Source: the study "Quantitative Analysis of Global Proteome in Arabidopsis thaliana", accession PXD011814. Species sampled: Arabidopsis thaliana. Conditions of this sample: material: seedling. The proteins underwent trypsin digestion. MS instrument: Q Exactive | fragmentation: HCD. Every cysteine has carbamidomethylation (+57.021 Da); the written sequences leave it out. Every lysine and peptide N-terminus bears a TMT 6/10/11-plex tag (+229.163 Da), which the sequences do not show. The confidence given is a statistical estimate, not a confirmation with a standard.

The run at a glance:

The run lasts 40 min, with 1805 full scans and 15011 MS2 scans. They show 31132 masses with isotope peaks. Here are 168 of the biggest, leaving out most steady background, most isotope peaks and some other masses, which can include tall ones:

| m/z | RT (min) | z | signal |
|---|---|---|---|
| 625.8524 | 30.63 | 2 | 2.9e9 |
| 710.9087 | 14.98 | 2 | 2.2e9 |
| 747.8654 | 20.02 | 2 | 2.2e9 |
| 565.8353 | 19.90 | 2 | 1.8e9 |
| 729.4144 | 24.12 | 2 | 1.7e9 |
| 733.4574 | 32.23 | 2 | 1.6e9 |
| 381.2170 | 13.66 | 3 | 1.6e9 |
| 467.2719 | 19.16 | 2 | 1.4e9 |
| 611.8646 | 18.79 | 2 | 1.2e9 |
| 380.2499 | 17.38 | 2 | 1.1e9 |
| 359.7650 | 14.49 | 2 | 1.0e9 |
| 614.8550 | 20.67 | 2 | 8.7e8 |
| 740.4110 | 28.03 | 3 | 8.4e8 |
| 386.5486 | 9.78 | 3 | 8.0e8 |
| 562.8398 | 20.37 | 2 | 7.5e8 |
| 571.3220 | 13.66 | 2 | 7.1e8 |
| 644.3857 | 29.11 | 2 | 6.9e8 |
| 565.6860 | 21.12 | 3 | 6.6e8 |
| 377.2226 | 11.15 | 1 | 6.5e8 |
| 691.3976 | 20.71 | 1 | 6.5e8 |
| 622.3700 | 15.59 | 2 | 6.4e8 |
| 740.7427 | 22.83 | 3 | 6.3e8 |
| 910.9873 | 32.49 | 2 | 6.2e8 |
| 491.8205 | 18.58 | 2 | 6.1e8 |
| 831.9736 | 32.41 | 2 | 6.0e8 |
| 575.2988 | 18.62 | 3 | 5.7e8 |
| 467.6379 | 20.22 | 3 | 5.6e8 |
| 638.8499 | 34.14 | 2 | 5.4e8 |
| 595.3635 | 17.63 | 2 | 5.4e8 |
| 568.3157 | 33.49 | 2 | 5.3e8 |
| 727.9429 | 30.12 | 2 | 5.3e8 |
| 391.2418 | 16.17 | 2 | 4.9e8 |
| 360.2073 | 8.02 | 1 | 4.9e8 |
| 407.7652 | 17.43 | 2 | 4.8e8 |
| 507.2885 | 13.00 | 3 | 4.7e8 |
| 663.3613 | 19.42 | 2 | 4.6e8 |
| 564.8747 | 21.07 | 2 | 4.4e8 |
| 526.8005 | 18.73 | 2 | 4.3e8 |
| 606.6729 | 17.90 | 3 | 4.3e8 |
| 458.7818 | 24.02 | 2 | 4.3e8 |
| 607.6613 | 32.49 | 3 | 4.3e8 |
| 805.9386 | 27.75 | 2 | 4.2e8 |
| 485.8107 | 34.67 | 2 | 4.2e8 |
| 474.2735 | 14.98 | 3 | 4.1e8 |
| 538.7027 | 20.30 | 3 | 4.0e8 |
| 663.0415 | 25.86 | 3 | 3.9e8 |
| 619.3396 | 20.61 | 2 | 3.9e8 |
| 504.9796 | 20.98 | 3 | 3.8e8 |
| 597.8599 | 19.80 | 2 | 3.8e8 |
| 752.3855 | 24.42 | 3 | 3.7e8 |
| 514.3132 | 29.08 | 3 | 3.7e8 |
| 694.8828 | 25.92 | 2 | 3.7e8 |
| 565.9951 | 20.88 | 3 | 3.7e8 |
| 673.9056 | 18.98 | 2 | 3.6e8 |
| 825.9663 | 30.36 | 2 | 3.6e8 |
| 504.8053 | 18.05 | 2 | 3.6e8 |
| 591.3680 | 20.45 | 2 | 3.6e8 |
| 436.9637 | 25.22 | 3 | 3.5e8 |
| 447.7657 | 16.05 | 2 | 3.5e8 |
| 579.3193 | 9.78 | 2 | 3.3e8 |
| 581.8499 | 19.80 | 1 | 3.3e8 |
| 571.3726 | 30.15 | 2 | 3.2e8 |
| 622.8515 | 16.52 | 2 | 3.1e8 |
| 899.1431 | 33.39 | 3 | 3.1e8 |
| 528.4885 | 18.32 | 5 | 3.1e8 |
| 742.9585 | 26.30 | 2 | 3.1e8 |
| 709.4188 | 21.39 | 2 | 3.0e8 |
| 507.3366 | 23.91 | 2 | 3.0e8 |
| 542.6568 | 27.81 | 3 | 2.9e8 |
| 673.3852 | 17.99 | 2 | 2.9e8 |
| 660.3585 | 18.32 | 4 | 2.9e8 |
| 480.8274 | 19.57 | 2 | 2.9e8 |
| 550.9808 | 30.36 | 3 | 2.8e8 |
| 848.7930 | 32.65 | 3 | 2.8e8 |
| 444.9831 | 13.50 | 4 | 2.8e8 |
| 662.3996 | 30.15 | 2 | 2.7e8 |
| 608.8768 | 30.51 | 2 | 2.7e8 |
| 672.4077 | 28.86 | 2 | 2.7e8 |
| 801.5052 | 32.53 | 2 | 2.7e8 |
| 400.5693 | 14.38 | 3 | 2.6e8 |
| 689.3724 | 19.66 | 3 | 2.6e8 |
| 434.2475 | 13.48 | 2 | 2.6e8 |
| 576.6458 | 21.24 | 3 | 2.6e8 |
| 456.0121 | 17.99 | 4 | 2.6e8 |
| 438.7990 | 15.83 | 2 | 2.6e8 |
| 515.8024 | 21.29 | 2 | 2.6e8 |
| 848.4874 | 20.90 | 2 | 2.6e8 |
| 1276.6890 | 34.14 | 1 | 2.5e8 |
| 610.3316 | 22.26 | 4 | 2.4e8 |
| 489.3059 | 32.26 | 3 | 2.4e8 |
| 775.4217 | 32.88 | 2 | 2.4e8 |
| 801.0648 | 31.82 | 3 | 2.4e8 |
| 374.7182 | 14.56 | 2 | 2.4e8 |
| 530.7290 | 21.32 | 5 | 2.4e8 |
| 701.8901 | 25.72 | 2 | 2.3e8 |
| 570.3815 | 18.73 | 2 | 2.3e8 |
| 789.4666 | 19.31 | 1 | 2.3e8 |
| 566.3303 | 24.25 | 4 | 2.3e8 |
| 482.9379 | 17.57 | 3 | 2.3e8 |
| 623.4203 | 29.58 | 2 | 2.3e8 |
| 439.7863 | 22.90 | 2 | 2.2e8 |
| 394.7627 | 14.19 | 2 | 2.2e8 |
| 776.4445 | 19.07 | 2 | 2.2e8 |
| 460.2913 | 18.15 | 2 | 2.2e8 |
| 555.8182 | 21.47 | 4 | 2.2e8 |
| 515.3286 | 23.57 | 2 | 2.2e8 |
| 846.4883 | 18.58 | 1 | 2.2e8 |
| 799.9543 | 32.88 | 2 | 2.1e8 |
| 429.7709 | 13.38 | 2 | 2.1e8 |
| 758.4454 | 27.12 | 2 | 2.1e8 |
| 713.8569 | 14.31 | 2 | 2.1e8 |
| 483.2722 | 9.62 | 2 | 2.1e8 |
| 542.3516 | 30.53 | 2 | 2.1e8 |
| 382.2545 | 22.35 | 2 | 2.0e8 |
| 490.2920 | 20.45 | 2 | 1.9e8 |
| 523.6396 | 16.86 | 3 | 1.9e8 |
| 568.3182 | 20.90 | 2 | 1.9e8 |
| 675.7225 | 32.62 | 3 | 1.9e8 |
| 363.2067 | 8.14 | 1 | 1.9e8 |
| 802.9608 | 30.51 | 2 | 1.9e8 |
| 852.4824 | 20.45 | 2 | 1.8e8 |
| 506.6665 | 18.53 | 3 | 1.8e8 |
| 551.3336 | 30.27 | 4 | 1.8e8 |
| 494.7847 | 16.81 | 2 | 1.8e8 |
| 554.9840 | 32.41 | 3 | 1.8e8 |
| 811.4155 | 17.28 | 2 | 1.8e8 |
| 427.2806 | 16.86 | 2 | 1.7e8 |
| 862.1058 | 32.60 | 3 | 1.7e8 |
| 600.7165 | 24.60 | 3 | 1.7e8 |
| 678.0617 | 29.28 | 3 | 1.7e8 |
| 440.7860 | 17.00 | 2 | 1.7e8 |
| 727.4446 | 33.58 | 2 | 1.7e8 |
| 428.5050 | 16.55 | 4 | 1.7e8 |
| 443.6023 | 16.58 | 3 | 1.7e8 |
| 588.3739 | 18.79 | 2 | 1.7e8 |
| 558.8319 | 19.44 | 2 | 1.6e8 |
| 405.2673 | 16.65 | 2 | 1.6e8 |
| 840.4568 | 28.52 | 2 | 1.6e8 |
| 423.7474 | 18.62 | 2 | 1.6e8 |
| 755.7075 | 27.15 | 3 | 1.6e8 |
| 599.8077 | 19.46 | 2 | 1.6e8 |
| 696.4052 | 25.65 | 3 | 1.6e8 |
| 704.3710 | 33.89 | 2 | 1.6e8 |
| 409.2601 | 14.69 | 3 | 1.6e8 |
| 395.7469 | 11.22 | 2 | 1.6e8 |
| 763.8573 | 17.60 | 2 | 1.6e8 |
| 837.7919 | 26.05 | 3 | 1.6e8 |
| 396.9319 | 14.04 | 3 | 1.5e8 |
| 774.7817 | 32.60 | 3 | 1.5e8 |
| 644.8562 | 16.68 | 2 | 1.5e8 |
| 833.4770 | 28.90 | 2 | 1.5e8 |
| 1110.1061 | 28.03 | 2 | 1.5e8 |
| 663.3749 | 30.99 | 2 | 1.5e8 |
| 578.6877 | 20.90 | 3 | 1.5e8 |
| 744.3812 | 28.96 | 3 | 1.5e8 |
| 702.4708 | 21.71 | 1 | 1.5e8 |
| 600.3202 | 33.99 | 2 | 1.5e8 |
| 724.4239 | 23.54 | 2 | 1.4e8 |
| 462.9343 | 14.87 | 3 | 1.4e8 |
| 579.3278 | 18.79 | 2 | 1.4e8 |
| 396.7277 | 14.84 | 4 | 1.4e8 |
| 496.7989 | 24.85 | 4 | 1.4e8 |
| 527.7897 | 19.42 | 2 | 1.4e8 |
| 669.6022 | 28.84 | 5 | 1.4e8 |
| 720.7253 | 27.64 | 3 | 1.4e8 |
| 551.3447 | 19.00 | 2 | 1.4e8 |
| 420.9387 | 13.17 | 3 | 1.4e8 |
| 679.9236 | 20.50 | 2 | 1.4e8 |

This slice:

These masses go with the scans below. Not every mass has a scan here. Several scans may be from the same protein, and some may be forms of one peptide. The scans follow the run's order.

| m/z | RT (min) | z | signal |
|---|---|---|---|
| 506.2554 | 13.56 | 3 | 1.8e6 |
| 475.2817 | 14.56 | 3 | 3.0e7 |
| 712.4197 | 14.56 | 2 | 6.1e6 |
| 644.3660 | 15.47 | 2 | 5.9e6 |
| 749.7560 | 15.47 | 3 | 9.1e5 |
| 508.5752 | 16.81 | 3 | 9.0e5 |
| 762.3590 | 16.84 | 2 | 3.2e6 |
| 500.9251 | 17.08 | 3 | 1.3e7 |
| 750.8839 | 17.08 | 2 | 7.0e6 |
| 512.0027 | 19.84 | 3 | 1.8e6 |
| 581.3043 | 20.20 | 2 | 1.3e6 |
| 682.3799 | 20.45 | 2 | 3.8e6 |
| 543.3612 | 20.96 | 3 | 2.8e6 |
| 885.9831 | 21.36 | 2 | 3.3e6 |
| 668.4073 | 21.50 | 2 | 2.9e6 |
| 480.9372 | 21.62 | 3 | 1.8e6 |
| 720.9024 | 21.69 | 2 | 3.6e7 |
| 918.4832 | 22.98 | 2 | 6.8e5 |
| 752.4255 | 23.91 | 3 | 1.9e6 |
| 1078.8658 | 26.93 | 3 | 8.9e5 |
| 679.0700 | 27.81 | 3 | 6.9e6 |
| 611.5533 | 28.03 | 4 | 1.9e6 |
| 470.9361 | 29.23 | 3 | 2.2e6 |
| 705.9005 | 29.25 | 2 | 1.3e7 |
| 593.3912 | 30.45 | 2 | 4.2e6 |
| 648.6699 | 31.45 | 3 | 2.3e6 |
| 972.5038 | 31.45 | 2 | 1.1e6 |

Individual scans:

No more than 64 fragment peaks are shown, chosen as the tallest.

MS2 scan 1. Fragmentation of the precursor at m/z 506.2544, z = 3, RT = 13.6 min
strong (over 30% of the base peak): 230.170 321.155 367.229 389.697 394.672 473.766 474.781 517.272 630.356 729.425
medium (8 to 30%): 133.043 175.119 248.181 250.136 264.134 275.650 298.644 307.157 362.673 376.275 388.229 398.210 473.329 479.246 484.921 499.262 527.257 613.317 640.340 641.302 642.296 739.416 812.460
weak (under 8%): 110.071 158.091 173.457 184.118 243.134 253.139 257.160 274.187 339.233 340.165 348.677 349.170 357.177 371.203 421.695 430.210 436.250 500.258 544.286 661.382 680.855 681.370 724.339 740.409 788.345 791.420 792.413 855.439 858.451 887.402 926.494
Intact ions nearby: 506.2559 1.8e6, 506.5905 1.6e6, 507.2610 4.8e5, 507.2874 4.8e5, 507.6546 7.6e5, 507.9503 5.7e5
What each peak is:
  630.356 y5
  321.155 b3^2
  517.272 y4
  394.672 b4^2
  729.425 y6
  367.229 b1
  230.170 tag ion
  641.302 b3
  175.119 y1
  388.229 y3
  264.134 b2^2
  527.257 b2
  250.136 y4-18^2
  812.460 y7-64
  499.262 a2
  133.043 imm C(cam)
  484.921 precursor-64^3
  184.118 b1^2
  339.233 a1
  724.339 b4-64
  110.071 imm H
  257.160 y2-17
  371.203 y3-17
  158.091 y1-17
  788.345 b4
  500.258 precursor-18^3
  357.177 LEN internal
  274.187 y2
  243.134 LE internal
  887.402 b5
  858.451 y7-18
Candidates:
#1 HCNM[Oxidation]VLENVR - very high
Source protein: snRNP core protein D2 (C24_LOCUS16545, A0A5S9XN75)

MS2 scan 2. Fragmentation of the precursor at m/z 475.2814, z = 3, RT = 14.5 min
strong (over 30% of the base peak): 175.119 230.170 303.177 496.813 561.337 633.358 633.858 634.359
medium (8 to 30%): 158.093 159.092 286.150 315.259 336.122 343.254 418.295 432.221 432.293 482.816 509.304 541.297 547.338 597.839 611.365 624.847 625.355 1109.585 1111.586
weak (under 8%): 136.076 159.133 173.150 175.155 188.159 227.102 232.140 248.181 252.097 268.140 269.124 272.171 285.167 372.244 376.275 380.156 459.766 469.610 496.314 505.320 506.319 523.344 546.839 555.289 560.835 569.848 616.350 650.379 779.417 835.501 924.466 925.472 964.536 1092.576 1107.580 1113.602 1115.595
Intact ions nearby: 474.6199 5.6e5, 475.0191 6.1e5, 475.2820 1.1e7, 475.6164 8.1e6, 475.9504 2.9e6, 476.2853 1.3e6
What each peak is:
  303.177 y2
  561.337 b5^2
  230.170 tag ion
  175.119 y1
  496.813 b4^2
  432.293 b3^2
  541.297 y6^2
  343.254 b1
  315.259 a1
  432.221 y3
  286.150 y2-17
  158.093 y1-17
  136.076 imm Y
  506.319 b2
  285.167 y2-18
  459.766 y5^2
  779.417 YKEE internal
  616.350 KEE internal
  469.610 precursor-17^3
Candidates:
#1 IYKEEQR - very high
Source protein: NADH dehydrogenase [ubiquinone] iron-sulfur protein 5-A (At2g47690, O82238) (or a close relative)

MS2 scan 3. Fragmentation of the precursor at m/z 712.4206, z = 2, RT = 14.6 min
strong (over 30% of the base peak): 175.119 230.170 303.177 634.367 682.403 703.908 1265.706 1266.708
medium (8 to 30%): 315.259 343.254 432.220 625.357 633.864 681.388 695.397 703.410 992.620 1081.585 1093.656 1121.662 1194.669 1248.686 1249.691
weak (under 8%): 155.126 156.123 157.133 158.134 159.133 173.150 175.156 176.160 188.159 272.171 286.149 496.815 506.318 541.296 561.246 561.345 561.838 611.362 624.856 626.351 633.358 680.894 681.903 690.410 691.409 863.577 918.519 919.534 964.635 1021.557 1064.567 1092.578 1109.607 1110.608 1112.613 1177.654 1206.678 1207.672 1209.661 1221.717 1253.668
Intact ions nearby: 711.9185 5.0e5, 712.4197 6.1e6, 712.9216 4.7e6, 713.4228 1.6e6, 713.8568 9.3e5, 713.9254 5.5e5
Same neutral mass as scan 2, at another charge and at about the same time. Recurring here: that scan's b1, b2, b4^2, y1, y2, y3 and y6^2.
What each peak is:
  703.908 precursor-17^2
  303.177 y2
  230.170 tag ion
  175.119 y1
  1121.662 b5
  1081.585 y6
  343.254 b1
  703.410 precursor-18^2
  992.620 b4
  315.259 a1
  432.220 y3
  918.519 y5
  863.577 b3
  506.318 b2
  1064.567 y6-17
  496.815 b4^2
  541.296 y6^2
  286.149 y2-17
Candidates:
#1 IYKEEQR - very high
Source protein: NADH dehydrogenase [ubiquinone] iron-sulfur protein 5-A (At2g47690, O82238) (or a close relative)

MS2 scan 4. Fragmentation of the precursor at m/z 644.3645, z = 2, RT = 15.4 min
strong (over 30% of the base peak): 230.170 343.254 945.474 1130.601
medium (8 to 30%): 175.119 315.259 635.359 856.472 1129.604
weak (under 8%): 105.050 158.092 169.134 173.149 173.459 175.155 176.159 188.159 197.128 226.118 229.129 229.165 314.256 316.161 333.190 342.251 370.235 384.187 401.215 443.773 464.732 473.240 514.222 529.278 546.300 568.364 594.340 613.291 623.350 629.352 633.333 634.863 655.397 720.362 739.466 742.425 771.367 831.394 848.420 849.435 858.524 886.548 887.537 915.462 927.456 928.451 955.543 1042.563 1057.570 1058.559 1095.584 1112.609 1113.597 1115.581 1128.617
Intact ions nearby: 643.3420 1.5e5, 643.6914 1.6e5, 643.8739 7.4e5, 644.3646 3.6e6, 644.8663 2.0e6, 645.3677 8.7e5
What each peak is:
  945.474 y9
  230.170 tag ion
  343.254 b1
  315.259 a1
  175.119 y1
  856.472 b6
  635.359 precursor-18^2
  720.362 y7
  928.451 y9-17
  848.420 y8
  473.240 y9^2
  955.543 b7
  927.456 y9-18
  568.364 b3
  316.161 y3-17
  226.118 PQ internal
  158.092 y1-17
  1042.563 b8
  633.333 y6
  613.291 PQSSNV internal
  655.397 b4
  742.425 b5
  229.129 y2-17
  333.190 y3
  514.222 PQSSN internal
  464.732 y9-17^2
  831.394 y8-17
  546.300 y5
Candidates:
#1 LPQSSNVSAR - very high
Source protein: Glutamyl-tRNA reductase 1, chloroplastic (HEMA1, P42804)

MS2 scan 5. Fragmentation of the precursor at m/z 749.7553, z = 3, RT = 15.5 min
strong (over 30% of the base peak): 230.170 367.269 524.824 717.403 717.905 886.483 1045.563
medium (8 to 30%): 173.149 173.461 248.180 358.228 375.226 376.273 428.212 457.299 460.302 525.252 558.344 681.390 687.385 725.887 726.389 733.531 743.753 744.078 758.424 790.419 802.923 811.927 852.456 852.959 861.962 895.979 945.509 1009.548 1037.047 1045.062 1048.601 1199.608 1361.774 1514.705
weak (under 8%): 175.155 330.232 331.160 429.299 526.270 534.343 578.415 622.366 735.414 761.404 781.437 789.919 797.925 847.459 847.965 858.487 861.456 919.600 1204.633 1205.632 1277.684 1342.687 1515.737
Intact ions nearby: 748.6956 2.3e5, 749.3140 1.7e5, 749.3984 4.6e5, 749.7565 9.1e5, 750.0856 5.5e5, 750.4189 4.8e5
What each peak is:
  230.170 tag ion
  886.483 b6
  367.269 y2^2
  524.824 y5^2
  687.385 b4
  681.390 y8^2
  358.228 b1
  758.424 b5
  743.753 precursor-18^3
  1361.774 y8
  744.078 precursor-17^3
  895.979 y12^2
  945.509 y13^2
  457.299 b2
  1199.608 b9
  460.302 y4^2
  376.273 y1
  558.344 b3
  733.531 y2
  1514.705 b12
  330.232 a1
  429.299 a2
  858.487 a6
  919.600 y4
Candidates:
#1 QVTEAQPTDEADKK - very high
Source protein: Pyruvate, phosphate dikinase regulatory protein 2 (RP2, Q9MAC9)

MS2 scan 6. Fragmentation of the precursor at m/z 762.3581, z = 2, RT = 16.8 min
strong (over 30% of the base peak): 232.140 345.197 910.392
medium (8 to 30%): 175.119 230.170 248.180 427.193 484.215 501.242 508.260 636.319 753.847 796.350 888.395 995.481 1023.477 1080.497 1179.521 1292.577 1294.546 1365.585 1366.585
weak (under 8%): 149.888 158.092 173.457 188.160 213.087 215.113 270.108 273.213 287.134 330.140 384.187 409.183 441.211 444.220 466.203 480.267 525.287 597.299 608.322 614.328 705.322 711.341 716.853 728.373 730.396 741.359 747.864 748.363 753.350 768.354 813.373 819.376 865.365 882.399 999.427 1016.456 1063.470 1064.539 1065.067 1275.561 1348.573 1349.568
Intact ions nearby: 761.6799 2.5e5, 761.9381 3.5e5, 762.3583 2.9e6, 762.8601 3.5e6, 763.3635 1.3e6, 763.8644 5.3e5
What each peak is:
  232.140 y2
  910.392 b5
  345.197 b1
  1179.521 y10
  1292.577 b9
  230.170 tag ion
  753.847 precursor-17^2
  636.319 b3
  1023.477 b6
  1080.497 b7
  501.242 y5
  796.350 b4
  508.260 b2
  175.119 y1
  484.215 y5-17
  995.481 a6
  888.395 y8
  427.193 y4-17
  1016.456 y9
  614.328 y6
  882.399 a5
  768.354 a4
  753.350 precursor-18^2
  480.267 a2
  270.108 GPD internal
  728.373 y7
  158.092 y1-17
  608.322 a3
  215.113 y2-17
  444.220 y4
  1063.470 b7-17
  1275.561 b9-17
  213.087 PD internal
  999.427 y9-17
  711.341 y7-17
  330.140 y3-17
  597.299 y6-17
Candidates:
#1 DYQCNLGPDGR - very high
Source protein: Protein transport protein SEC24 B (SEC24B, Q9M291)

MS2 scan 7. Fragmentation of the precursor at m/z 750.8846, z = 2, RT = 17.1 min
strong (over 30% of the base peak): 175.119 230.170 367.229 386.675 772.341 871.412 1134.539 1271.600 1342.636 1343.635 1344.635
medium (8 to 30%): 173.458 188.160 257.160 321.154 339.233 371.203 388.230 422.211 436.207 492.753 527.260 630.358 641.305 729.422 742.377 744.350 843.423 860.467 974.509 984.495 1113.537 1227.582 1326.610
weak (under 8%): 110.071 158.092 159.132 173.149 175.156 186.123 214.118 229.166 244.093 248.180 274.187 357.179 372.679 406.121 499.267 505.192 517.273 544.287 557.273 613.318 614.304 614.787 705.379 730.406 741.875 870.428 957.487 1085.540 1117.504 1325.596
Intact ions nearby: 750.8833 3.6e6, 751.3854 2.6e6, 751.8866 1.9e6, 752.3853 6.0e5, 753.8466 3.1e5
Compared with scan 1, the neutral mass is about 15.99 Da lighter. Recurring here: that scan's b2, b3, y1, y2, y3, y4, y5 and y6. Shifted by that mass: scan 1's b4 to 772.341, b5 to 871.412.
What each peak is:
  230.170 tag ion
  1134.539 y9
  175.119 y1
  871.412 b5
  367.229 b1
  772.341 b4
  388.230 y3
  974.509 y8
  742.377 precursor-17^2
  1113.537 b7
  984.495 b6
  1227.582 b8
  436.207 b5^2
  339.233 a1
  641.305 b3
  860.467 y7
  744.350 a4
  630.358 y5
  729.422 y6
  371.203 y3-17
  527.260 b2
  492.753 b6^2
  257.160 y2-17
  517.273 y4
  158.092 y1-17
  1117.504 y9-17
  741.875 precursor-18^2
  499.267 a2
  957.487 y8-17
  557.273 b7^2
  274.187 y2
  406.121 CNM internal
  1085.540 a7
  186.123 NV-28 internal
  357.179 LEN internal
  214.118 NV internal
  244.093 EN internal
  505.192 CNMV internal
  110.071 imm H
Candidates:
#1 HCNMVLENVR - very high
Source protein: snRNP core protein D2 (C24_LOCUS16545, A0A5S9XN75)

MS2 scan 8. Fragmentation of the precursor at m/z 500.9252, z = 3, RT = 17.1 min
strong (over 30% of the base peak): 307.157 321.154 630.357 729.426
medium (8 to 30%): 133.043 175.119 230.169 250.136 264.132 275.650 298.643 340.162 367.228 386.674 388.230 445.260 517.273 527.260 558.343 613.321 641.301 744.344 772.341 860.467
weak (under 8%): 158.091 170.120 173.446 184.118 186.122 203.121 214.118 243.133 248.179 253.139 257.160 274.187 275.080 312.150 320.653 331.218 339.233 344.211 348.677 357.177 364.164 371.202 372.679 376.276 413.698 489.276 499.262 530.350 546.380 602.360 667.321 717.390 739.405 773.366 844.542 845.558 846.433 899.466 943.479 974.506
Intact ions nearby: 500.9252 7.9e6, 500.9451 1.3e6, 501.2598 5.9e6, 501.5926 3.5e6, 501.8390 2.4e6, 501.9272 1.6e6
Same neutral mass as scan 7, at another charge and at about the same time. Shared peaks include scan 7's y1, y2, y3, y4, y5, y6, y7 and y8.
What each peak is:
  321.154 b3^2
  630.357 y5
  729.426 y6
  517.273 y4
  641.301 b3
  367.228 b1
  230.169 tag ion
  250.136 y4-18^2
  175.119 y1
  388.230 y3
  772.341 b4
  386.674 b4^2
  264.132 b2^2
  744.344 a4
  527.260 b2
  860.467 y7
  133.043 imm C(cam)
  371.202 y3-17
  339.233 a1
  275.080 CN internal
  357.177 LEN internal
  499.262 a2
  186.122 NV-28 internal
  214.118 NV internal
  274.187 y2
  257.160 y2-17
  184.118 b1^2
  243.133 LE internal
  158.091 y1-17
  974.506 y8
  312.150 b3-18^2
Candidates:
#1 HCNMVLENVR - very high
Source protein: snRNP core protein D2 (C24_LOCUS16545, A0A5S9XN75)

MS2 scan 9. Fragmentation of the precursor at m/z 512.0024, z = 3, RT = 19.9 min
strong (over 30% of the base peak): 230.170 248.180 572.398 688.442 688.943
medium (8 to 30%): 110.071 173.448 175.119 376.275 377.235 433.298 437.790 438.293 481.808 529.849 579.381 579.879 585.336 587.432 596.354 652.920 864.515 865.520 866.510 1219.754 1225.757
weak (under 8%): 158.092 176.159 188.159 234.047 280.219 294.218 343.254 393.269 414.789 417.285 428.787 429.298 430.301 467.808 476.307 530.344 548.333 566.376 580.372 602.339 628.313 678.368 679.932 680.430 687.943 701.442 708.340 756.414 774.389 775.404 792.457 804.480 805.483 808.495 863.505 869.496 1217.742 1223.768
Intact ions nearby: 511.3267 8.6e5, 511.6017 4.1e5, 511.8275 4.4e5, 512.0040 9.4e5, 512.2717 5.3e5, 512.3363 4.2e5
What each peak is:
  230.170 tag ion
  572.398 y3
  376.275 y1
  481.808 b4^2
  579.879 b6^2
  377.235 b1
  579.381 y6^2
  529.849 y5^2
  701.442 y4
  530.344 b5^2
  417.285 b3^2
  476.307 b2
Candidates:
#1 FVKEPVK - very high
Source protein: hypothetical protein (AT9943_LOCUS16841, A0A7G2F151)

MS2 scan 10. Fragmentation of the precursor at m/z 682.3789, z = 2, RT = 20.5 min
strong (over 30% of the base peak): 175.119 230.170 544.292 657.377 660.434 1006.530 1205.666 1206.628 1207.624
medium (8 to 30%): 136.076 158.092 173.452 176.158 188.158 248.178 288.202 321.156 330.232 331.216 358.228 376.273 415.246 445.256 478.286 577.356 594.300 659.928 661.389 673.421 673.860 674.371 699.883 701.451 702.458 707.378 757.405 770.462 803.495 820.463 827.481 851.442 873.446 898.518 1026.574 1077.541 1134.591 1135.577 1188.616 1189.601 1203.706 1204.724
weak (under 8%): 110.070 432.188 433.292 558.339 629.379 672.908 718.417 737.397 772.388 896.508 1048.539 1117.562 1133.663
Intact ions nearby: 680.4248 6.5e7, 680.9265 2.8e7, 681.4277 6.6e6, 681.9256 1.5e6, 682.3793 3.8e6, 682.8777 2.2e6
What each peak is:
  230.170 tag ion
  175.119 y1
  1006.530 y9
  657.377 b4
  544.292 b3
  827.481 b6
  898.518 b7
  1026.574 b8
  673.860 precursor-17^2
  358.228 b1
  770.462 b5
  820.463 y7
  158.092 y1-17
  321.156 y2-17
  594.300 y5
  136.076 imm Y
  330.232 a1
  707.378 y6
  415.246 b2
  629.379 a4
Candidates:
#1 QGELLGAQYR - very high
Source protein: Peptide methionine sulfoxide reductase A2 (MRSA2, Q9LY15)

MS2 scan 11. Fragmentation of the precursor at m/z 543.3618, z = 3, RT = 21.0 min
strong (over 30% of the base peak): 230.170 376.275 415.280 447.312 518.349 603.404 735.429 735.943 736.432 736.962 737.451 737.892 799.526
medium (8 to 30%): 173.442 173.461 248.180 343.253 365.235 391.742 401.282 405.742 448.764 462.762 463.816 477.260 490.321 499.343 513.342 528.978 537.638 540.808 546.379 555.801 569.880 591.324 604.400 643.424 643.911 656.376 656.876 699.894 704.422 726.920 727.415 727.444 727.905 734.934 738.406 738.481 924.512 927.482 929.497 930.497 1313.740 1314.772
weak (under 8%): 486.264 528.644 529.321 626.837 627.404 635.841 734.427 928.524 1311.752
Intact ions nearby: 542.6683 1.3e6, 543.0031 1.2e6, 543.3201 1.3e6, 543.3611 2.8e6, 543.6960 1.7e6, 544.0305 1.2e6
What each peak is:
  230.170 tag ion
  376.275 y1
  415.280 b3^2
  799.526 y5
  603.404 y3
  513.342 b5^2
  490.321 y2
  643.424 y7^2
  463.816 b4^2
  343.253 b1
  569.880 b6^2
Candidates:
#1 LKEPVLNK - very high
Source protein: Multiple inositol polyphosphate phosphatase 1 (At1g09870, Q941B2)

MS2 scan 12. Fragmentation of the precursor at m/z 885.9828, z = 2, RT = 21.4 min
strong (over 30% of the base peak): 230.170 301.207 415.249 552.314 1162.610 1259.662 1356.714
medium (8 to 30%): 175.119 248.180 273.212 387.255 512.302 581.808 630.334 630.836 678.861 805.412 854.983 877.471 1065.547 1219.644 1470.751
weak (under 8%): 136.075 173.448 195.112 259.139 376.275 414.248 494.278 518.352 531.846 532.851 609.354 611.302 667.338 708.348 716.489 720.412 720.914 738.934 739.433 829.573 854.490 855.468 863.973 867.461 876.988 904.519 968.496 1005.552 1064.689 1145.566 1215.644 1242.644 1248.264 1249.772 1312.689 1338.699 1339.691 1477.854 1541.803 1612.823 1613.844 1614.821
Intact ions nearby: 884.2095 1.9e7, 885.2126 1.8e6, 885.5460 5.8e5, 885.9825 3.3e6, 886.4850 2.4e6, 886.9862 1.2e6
What each peak is:
  415.249 b2
  1356.714 y12
  552.314 y4
  1259.662 y11
  230.170 tag ion
  301.207 b1
  1162.610 y10
  512.302 b3
  877.471 precursor-17^2
  581.808 y10^2
  387.255 a2
  273.212 a1
  1065.547 y9
  630.836 y11^2+i
  630.334 y11^2
  1470.751 y13
  678.861 y12^2
  1219.644 b10
  175.119 y1
  1339.691 y12-17
  611.302 PPTTVD internal
  259.139 y2-17
  609.354 b4
  968.496 y8
  136.075 imm Y
  1242.644 y11-17
  667.338 y5
  1338.699 y12-18
  1005.552 b8
  867.461 y7
  195.112 PP internal
Candidates:
#1 ANPPPPTTVDYITR - very high
Source protein: Protein transport protein SEC24 B (SEC24B, Q9M291)

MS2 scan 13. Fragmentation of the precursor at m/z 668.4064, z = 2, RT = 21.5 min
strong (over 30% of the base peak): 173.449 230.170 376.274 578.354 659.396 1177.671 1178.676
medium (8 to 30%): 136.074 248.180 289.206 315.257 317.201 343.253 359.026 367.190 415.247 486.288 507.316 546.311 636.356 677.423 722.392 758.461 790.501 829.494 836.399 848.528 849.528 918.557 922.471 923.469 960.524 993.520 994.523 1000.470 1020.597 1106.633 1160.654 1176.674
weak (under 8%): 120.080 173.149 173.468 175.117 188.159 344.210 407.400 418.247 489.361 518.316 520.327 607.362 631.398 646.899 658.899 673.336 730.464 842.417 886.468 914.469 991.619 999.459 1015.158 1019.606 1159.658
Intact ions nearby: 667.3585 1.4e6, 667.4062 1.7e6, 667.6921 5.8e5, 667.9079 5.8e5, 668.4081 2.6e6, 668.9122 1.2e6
What each peak is:
  230.170 tag ion
  659.396 b4
  376.274 y1
  578.354 y3
  758.461 b5
  829.494 b6
  546.311 b3
  677.423 y4
  790.501 y5
  507.316 y2
  960.524 b7
  918.557 y6
  317.201 b1
  289.206 a1
  418.247 b2
  518.316 a3
  631.398 a4
  730.464 a5
  1019.606 y7
Candidates:
#1 STQLVAMK - very high
Source protein: Probable fructokinase-7 (At5g51830, Q9FLH8)

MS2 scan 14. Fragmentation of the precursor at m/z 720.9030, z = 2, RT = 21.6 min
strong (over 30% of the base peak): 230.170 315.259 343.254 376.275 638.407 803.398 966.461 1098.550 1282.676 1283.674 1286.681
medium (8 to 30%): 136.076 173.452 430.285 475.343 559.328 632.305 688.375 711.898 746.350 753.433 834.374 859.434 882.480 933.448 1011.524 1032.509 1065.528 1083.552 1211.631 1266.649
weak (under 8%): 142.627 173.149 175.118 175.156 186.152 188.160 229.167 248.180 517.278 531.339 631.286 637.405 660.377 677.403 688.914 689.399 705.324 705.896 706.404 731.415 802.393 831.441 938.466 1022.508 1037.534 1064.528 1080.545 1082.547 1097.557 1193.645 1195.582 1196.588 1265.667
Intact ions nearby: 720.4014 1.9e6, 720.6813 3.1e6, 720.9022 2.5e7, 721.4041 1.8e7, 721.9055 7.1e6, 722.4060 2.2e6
What each peak is:
  230.170 tag ion
  803.398 b5
  638.407 y3
  376.275 y1
  1098.550 y7
  343.254 b1
  966.461 b6
  315.259 a1
  1065.528 b7
  711.898 precursor-18^2
  475.343 y2
  136.076 imm Y
  559.328 b3
  688.375 b4
  753.433 y4
  882.480 y5
  430.285 b2
  1011.524 y6
  938.466 a6
  531.339 a3
  660.377 a4
  1037.534 a7
  1080.545 y7-18
Candidates:
#1 ISEEDYVK - very high
Source protein: 5-methyltetrahydropteroyltriglutamate--homocysteine methyltransferase 2 (MS2, Q9SRV5)

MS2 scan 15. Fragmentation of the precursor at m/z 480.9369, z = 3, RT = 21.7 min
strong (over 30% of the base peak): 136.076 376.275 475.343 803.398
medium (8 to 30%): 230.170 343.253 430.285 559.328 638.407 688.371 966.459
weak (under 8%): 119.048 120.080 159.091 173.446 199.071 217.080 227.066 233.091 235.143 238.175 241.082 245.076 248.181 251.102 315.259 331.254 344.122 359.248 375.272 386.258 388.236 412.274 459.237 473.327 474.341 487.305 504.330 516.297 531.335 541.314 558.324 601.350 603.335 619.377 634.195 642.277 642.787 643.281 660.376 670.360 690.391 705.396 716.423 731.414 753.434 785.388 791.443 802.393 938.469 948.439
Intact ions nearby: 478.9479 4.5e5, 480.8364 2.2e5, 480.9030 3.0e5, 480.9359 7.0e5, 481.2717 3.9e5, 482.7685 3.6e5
The same neutral mass as scan 14, in a different charge state and at about the same time. The peaks in common include that scan's b3, b4, b5, b6, y1, y2, y3 and y4.
What each peak is:
  376.275 y1
  803.398 b5
  136.076 imm Y
  475.343 y2
  559.328 b3
  230.170 tag ion
  688.371 b4
  343.253 b1
  966.459 b6
  430.285 b2
  638.407 y3
  785.388 b5-18
  531.335 a3
  315.259 a1
  938.469 a6
  660.376 a4
  753.434 y4
  412.274 b2-18
  227.066 ED-18 internal
  541.314 b3-18
  245.076 ED internal
  670.360 b4-18
  359.248 y1-17
  238.175 y2^2
  199.071 SE-18 internal
  217.080 SE internal
Candidates:
#1 ISEEDYVK - very high
Source protein: 5-methyltetrahydropteroyltriglutamate--homocysteine methyltransferase 2 (MS2, Q9SRV5)

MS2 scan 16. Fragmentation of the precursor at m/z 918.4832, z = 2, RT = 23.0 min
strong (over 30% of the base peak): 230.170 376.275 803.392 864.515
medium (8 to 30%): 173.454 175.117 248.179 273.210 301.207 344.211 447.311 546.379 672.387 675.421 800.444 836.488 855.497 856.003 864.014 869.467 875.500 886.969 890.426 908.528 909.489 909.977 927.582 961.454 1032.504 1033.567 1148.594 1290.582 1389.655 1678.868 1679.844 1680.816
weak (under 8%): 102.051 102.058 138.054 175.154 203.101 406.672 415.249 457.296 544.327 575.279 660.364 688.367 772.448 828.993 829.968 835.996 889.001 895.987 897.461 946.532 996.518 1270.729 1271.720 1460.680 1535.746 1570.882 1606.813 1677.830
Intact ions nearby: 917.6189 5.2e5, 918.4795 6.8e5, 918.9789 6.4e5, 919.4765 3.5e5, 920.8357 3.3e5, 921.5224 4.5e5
What each peak is:
  230.170 tag ion
  803.392 b5
  376.275 y1
  1033.567 y8
  447.311 y2
  909.977 precursor-17^2
  546.379 y3
  1290.582 b10
  301.207 b1
  961.454 b7
  890.426 b6
  875.500 y6
  1389.655 b11
  675.421 y4
  1148.594 y9
  1032.504 b8
  273.210 a1
  575.279 b3
  946.532 y7
  688.367 b4
  1460.680 b12
  1535.746 y12
  415.249 b2
  660.364 a4
Candidates:
#1 ANCLDSAAEEVAK - very high
Source protein: Cellulose synthase-like protein E1 (CSLE1, Q8VZK9)

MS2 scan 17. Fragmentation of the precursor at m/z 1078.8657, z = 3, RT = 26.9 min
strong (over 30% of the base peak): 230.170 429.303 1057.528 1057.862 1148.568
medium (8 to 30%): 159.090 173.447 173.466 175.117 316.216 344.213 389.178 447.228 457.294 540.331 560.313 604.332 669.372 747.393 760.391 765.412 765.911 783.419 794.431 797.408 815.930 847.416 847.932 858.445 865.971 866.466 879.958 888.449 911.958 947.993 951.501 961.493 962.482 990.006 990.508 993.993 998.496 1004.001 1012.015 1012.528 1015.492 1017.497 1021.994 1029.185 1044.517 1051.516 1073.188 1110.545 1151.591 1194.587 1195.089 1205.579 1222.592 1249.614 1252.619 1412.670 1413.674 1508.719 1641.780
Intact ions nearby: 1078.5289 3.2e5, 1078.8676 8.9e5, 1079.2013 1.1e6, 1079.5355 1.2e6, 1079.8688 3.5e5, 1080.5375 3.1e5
What each peak is: none made
Candidates: no peptide assigned

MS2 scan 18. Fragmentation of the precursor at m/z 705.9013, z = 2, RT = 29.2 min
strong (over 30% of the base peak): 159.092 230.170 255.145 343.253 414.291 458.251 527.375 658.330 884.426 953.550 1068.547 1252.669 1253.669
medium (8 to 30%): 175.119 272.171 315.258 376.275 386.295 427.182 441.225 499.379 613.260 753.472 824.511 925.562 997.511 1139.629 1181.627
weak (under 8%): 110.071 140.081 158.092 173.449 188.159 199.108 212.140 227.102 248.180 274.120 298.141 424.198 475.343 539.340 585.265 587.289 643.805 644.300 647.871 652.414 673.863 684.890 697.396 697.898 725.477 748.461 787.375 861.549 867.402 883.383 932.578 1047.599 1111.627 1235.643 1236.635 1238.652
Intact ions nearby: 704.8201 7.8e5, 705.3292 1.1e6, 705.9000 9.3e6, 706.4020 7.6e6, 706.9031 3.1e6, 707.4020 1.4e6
What each peak is:
  527.375 b3
  884.426 y7
  414.291 b2
  230.170 tag ion
  953.550 b7
  1068.547 y9
  343.253 b1
  458.251 y3
  255.145 y2-17
  159.092 imm W
  658.330 y5
  315.258 a1
  753.472 b5
  272.171 y2
  997.511 y8
  499.379 a3
  175.119 y1
  824.511 b6
  427.182 PEAE internal
  1139.629 b8
  613.260 PEAEW internal
  441.225 y3-17
  386.295 a2
  867.402 y7-17
  227.102 PE internal
  298.141 PEA internal
  158.092 y1-17
  787.375 y6
  587.289 y4
  725.477 a5
  199.108 PE-28 internal
Candidates:
#1 LAIPEAEWPR - very high
Source protein: Glutamyl-tRNA reductase 1, chloroplastic (HEMA1, P42804) (or a close relative)

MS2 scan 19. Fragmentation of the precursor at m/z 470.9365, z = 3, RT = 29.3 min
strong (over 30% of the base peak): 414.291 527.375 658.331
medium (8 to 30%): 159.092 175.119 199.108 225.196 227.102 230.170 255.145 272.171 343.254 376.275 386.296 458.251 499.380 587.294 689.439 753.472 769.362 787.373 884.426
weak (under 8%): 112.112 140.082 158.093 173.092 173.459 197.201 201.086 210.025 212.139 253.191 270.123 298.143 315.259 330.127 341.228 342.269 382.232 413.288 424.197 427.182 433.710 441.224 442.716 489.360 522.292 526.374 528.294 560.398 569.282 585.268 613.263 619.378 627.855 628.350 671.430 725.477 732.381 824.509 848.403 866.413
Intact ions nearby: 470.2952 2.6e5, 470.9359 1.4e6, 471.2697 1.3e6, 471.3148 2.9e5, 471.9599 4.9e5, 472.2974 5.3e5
The same neutral mass as scan 18, in a different charge state and at about the same time. The peaks in common include scan 18's b6, y1, y2, y3, y4, y5, y6 and y7.
What each peak is:
  414.291 b2
  527.375 b3
  658.331 y5
  787.373 y6
  343.254 b1
  458.251 y3
  255.145 y2-17
  884.426 y7
  199.108 PE-28 internal
  272.171 y2
  227.102 PE internal
  587.294 y4
  769.362 y6-18
  499.380 a3
  386.296 a2
  159.092 imm W
  230.170 tag ion
  175.119 y1
  753.472 b5
  315.259 a1
  441.224 y3-17
  442.716 y7^2
  569.282 y4-18
  173.092 EA-28 internal
  427.182 PEAE internal
  201.086 EA internal
  725.477 a5
  433.710 y7-18^2
  158.093 y1-17
  330.127 EAE internal
  613.263 PEAEW internal
  824.509 b6
  866.413 y7-18
Candidates:
#1 LAIPEAEWPR - very high
Source protein: Glutamyl-tRNA reductase 1, chloroplastic (HEMA1, P42804) (or a close relative)

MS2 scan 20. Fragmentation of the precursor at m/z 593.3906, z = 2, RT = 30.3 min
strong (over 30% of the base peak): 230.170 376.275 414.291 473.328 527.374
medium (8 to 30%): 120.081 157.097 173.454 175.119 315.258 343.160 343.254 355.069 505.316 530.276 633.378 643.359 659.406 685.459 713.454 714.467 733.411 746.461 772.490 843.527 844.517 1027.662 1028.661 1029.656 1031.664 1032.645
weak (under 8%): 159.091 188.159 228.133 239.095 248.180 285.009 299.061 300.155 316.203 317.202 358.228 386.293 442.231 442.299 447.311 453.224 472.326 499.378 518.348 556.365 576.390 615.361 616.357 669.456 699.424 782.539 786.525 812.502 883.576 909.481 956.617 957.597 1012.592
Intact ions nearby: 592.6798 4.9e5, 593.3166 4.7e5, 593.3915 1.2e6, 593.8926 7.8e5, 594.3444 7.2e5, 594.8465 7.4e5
What each peak is: none made
Candidates: unidentified

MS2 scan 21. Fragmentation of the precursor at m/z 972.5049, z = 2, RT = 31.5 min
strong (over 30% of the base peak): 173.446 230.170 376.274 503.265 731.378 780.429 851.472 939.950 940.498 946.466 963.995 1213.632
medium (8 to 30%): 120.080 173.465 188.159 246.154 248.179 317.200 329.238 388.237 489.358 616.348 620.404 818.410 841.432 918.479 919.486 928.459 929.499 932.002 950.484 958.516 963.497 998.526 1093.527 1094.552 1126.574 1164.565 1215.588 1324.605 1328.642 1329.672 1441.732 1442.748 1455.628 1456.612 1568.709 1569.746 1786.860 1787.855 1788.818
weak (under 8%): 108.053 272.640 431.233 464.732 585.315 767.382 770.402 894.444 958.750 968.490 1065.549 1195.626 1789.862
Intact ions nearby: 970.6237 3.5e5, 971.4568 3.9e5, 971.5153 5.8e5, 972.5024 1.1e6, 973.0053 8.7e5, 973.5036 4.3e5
What each peak is:
  230.170 tag ion
  503.265 b3
  731.378 b5
  376.274 y1
  1213.632 y8
  946.466 b7
  963.995 precursor-17^2
  851.472 y5
  780.429 y4
  620.404 y3
  1093.527 b8
  998.526 y6
  1164.565 b9
  489.358 y2
  963.497 precursor-18^2
  616.348 b4
  317.200 b1
  1442.748 y10+i
  1441.732 y10
  1455.628 b11
  818.410 b6
  1328.642 y9
  120.080 imm F
  1324.605 b10
  928.459 b7-18
  1568.709 b12
  388.237 b2
  1126.574 y7
  1195.626 y8-18
Candidates:
#1 SADLDSQFACMLK - very high
Source protein: Protein transport protein SEC24 B (SEC24B, Q9M291)

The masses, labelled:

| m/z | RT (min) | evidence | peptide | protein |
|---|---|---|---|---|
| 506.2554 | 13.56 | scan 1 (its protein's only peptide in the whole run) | HCNM[Oxidation]VLENVR | snRNP core protein D2 (A0A5S9XN75) (rests on one peptide) |
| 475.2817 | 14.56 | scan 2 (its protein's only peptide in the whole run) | IYKEEQR | At2g47690 (or a close relative) (rests on one peptide) |
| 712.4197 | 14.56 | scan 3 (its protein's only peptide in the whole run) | IYKEEQR | At2g47690 (or a close relative) (rests on one peptide) |
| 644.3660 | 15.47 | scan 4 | LPQSSNVSAR | HEMA1 |
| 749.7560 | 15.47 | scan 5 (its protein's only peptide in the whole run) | QVTEAQPTDEADKK | RP2 (rests on one peptide) |
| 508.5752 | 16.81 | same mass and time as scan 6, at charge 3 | DYQCNLGPDGR | SEC24B |
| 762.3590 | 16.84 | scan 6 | DYQCNLGPDGR | SEC24B |
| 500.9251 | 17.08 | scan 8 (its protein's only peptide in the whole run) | HCNMVLENVR | snRNP core protein D2 (A0A5S9XN75) (rests on one peptide) |
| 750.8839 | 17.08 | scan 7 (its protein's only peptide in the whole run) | HCNMVLENVR | snRNP core protein D2 (A0A5S9XN75) (rests on one peptide) |
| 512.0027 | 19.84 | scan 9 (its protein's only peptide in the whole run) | FVKEPVK | hypothetical protein (A0A7G2F151) (rests on one peptide) |
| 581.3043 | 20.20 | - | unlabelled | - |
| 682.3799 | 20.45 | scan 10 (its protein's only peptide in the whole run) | QGELLGAQYR | MRSA2 (rests on one peptide) |
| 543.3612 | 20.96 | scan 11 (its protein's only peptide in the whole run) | LKEPVLNK | Multiple inositol polyphosphate phosphatase 1 (Q941B2) (rests on one peptide) |
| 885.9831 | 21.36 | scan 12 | ANPPPPTTVDYITR | SEC24B |
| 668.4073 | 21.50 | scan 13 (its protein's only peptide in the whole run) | STQLVAMK | At5g51830 (rests on one peptide) |
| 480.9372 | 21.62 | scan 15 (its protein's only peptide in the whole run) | ISEEDYVK | MS2 (rests on one peptide) |
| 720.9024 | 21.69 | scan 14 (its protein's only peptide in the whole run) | ISEEDYVK | MS2 (rests on one peptide) |
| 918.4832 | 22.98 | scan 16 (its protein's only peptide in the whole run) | ANCLDSAAEEVAK | CSLE1 (rests on one peptide) |
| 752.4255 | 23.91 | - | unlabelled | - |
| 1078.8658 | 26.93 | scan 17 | unlabelled | - |
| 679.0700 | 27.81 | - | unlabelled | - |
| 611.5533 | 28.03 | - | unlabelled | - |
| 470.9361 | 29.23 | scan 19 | LAIPEAEWPR | HEMA1 (or a close relative) |
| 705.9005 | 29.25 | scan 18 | LAIPEAEWPR | HEMA1 (or a close relative) |
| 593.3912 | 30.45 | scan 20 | unlabelled | - |
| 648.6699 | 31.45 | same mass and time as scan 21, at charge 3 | SADLDSQFACMLK | SEC24B |
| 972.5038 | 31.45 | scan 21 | SADLDSQFACMLK | SEC24B |

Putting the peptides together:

- Scans 4, 18 and 19: 2 peptides of Glutamyl-tRNA reductase 1, chloroplastic (HEMA1, P42804). These scans cover residues 115-124 and 271-280 of its 543 residues. 1 of the peptides could also come from a close relative.
- Scans 6, 12 and 21: 3 peptides of Protein transport protein SEC24 B (SEC24B, Q9M291). These scans cover residues 359-372, 467-477 and 843-855 of its 1096 residues.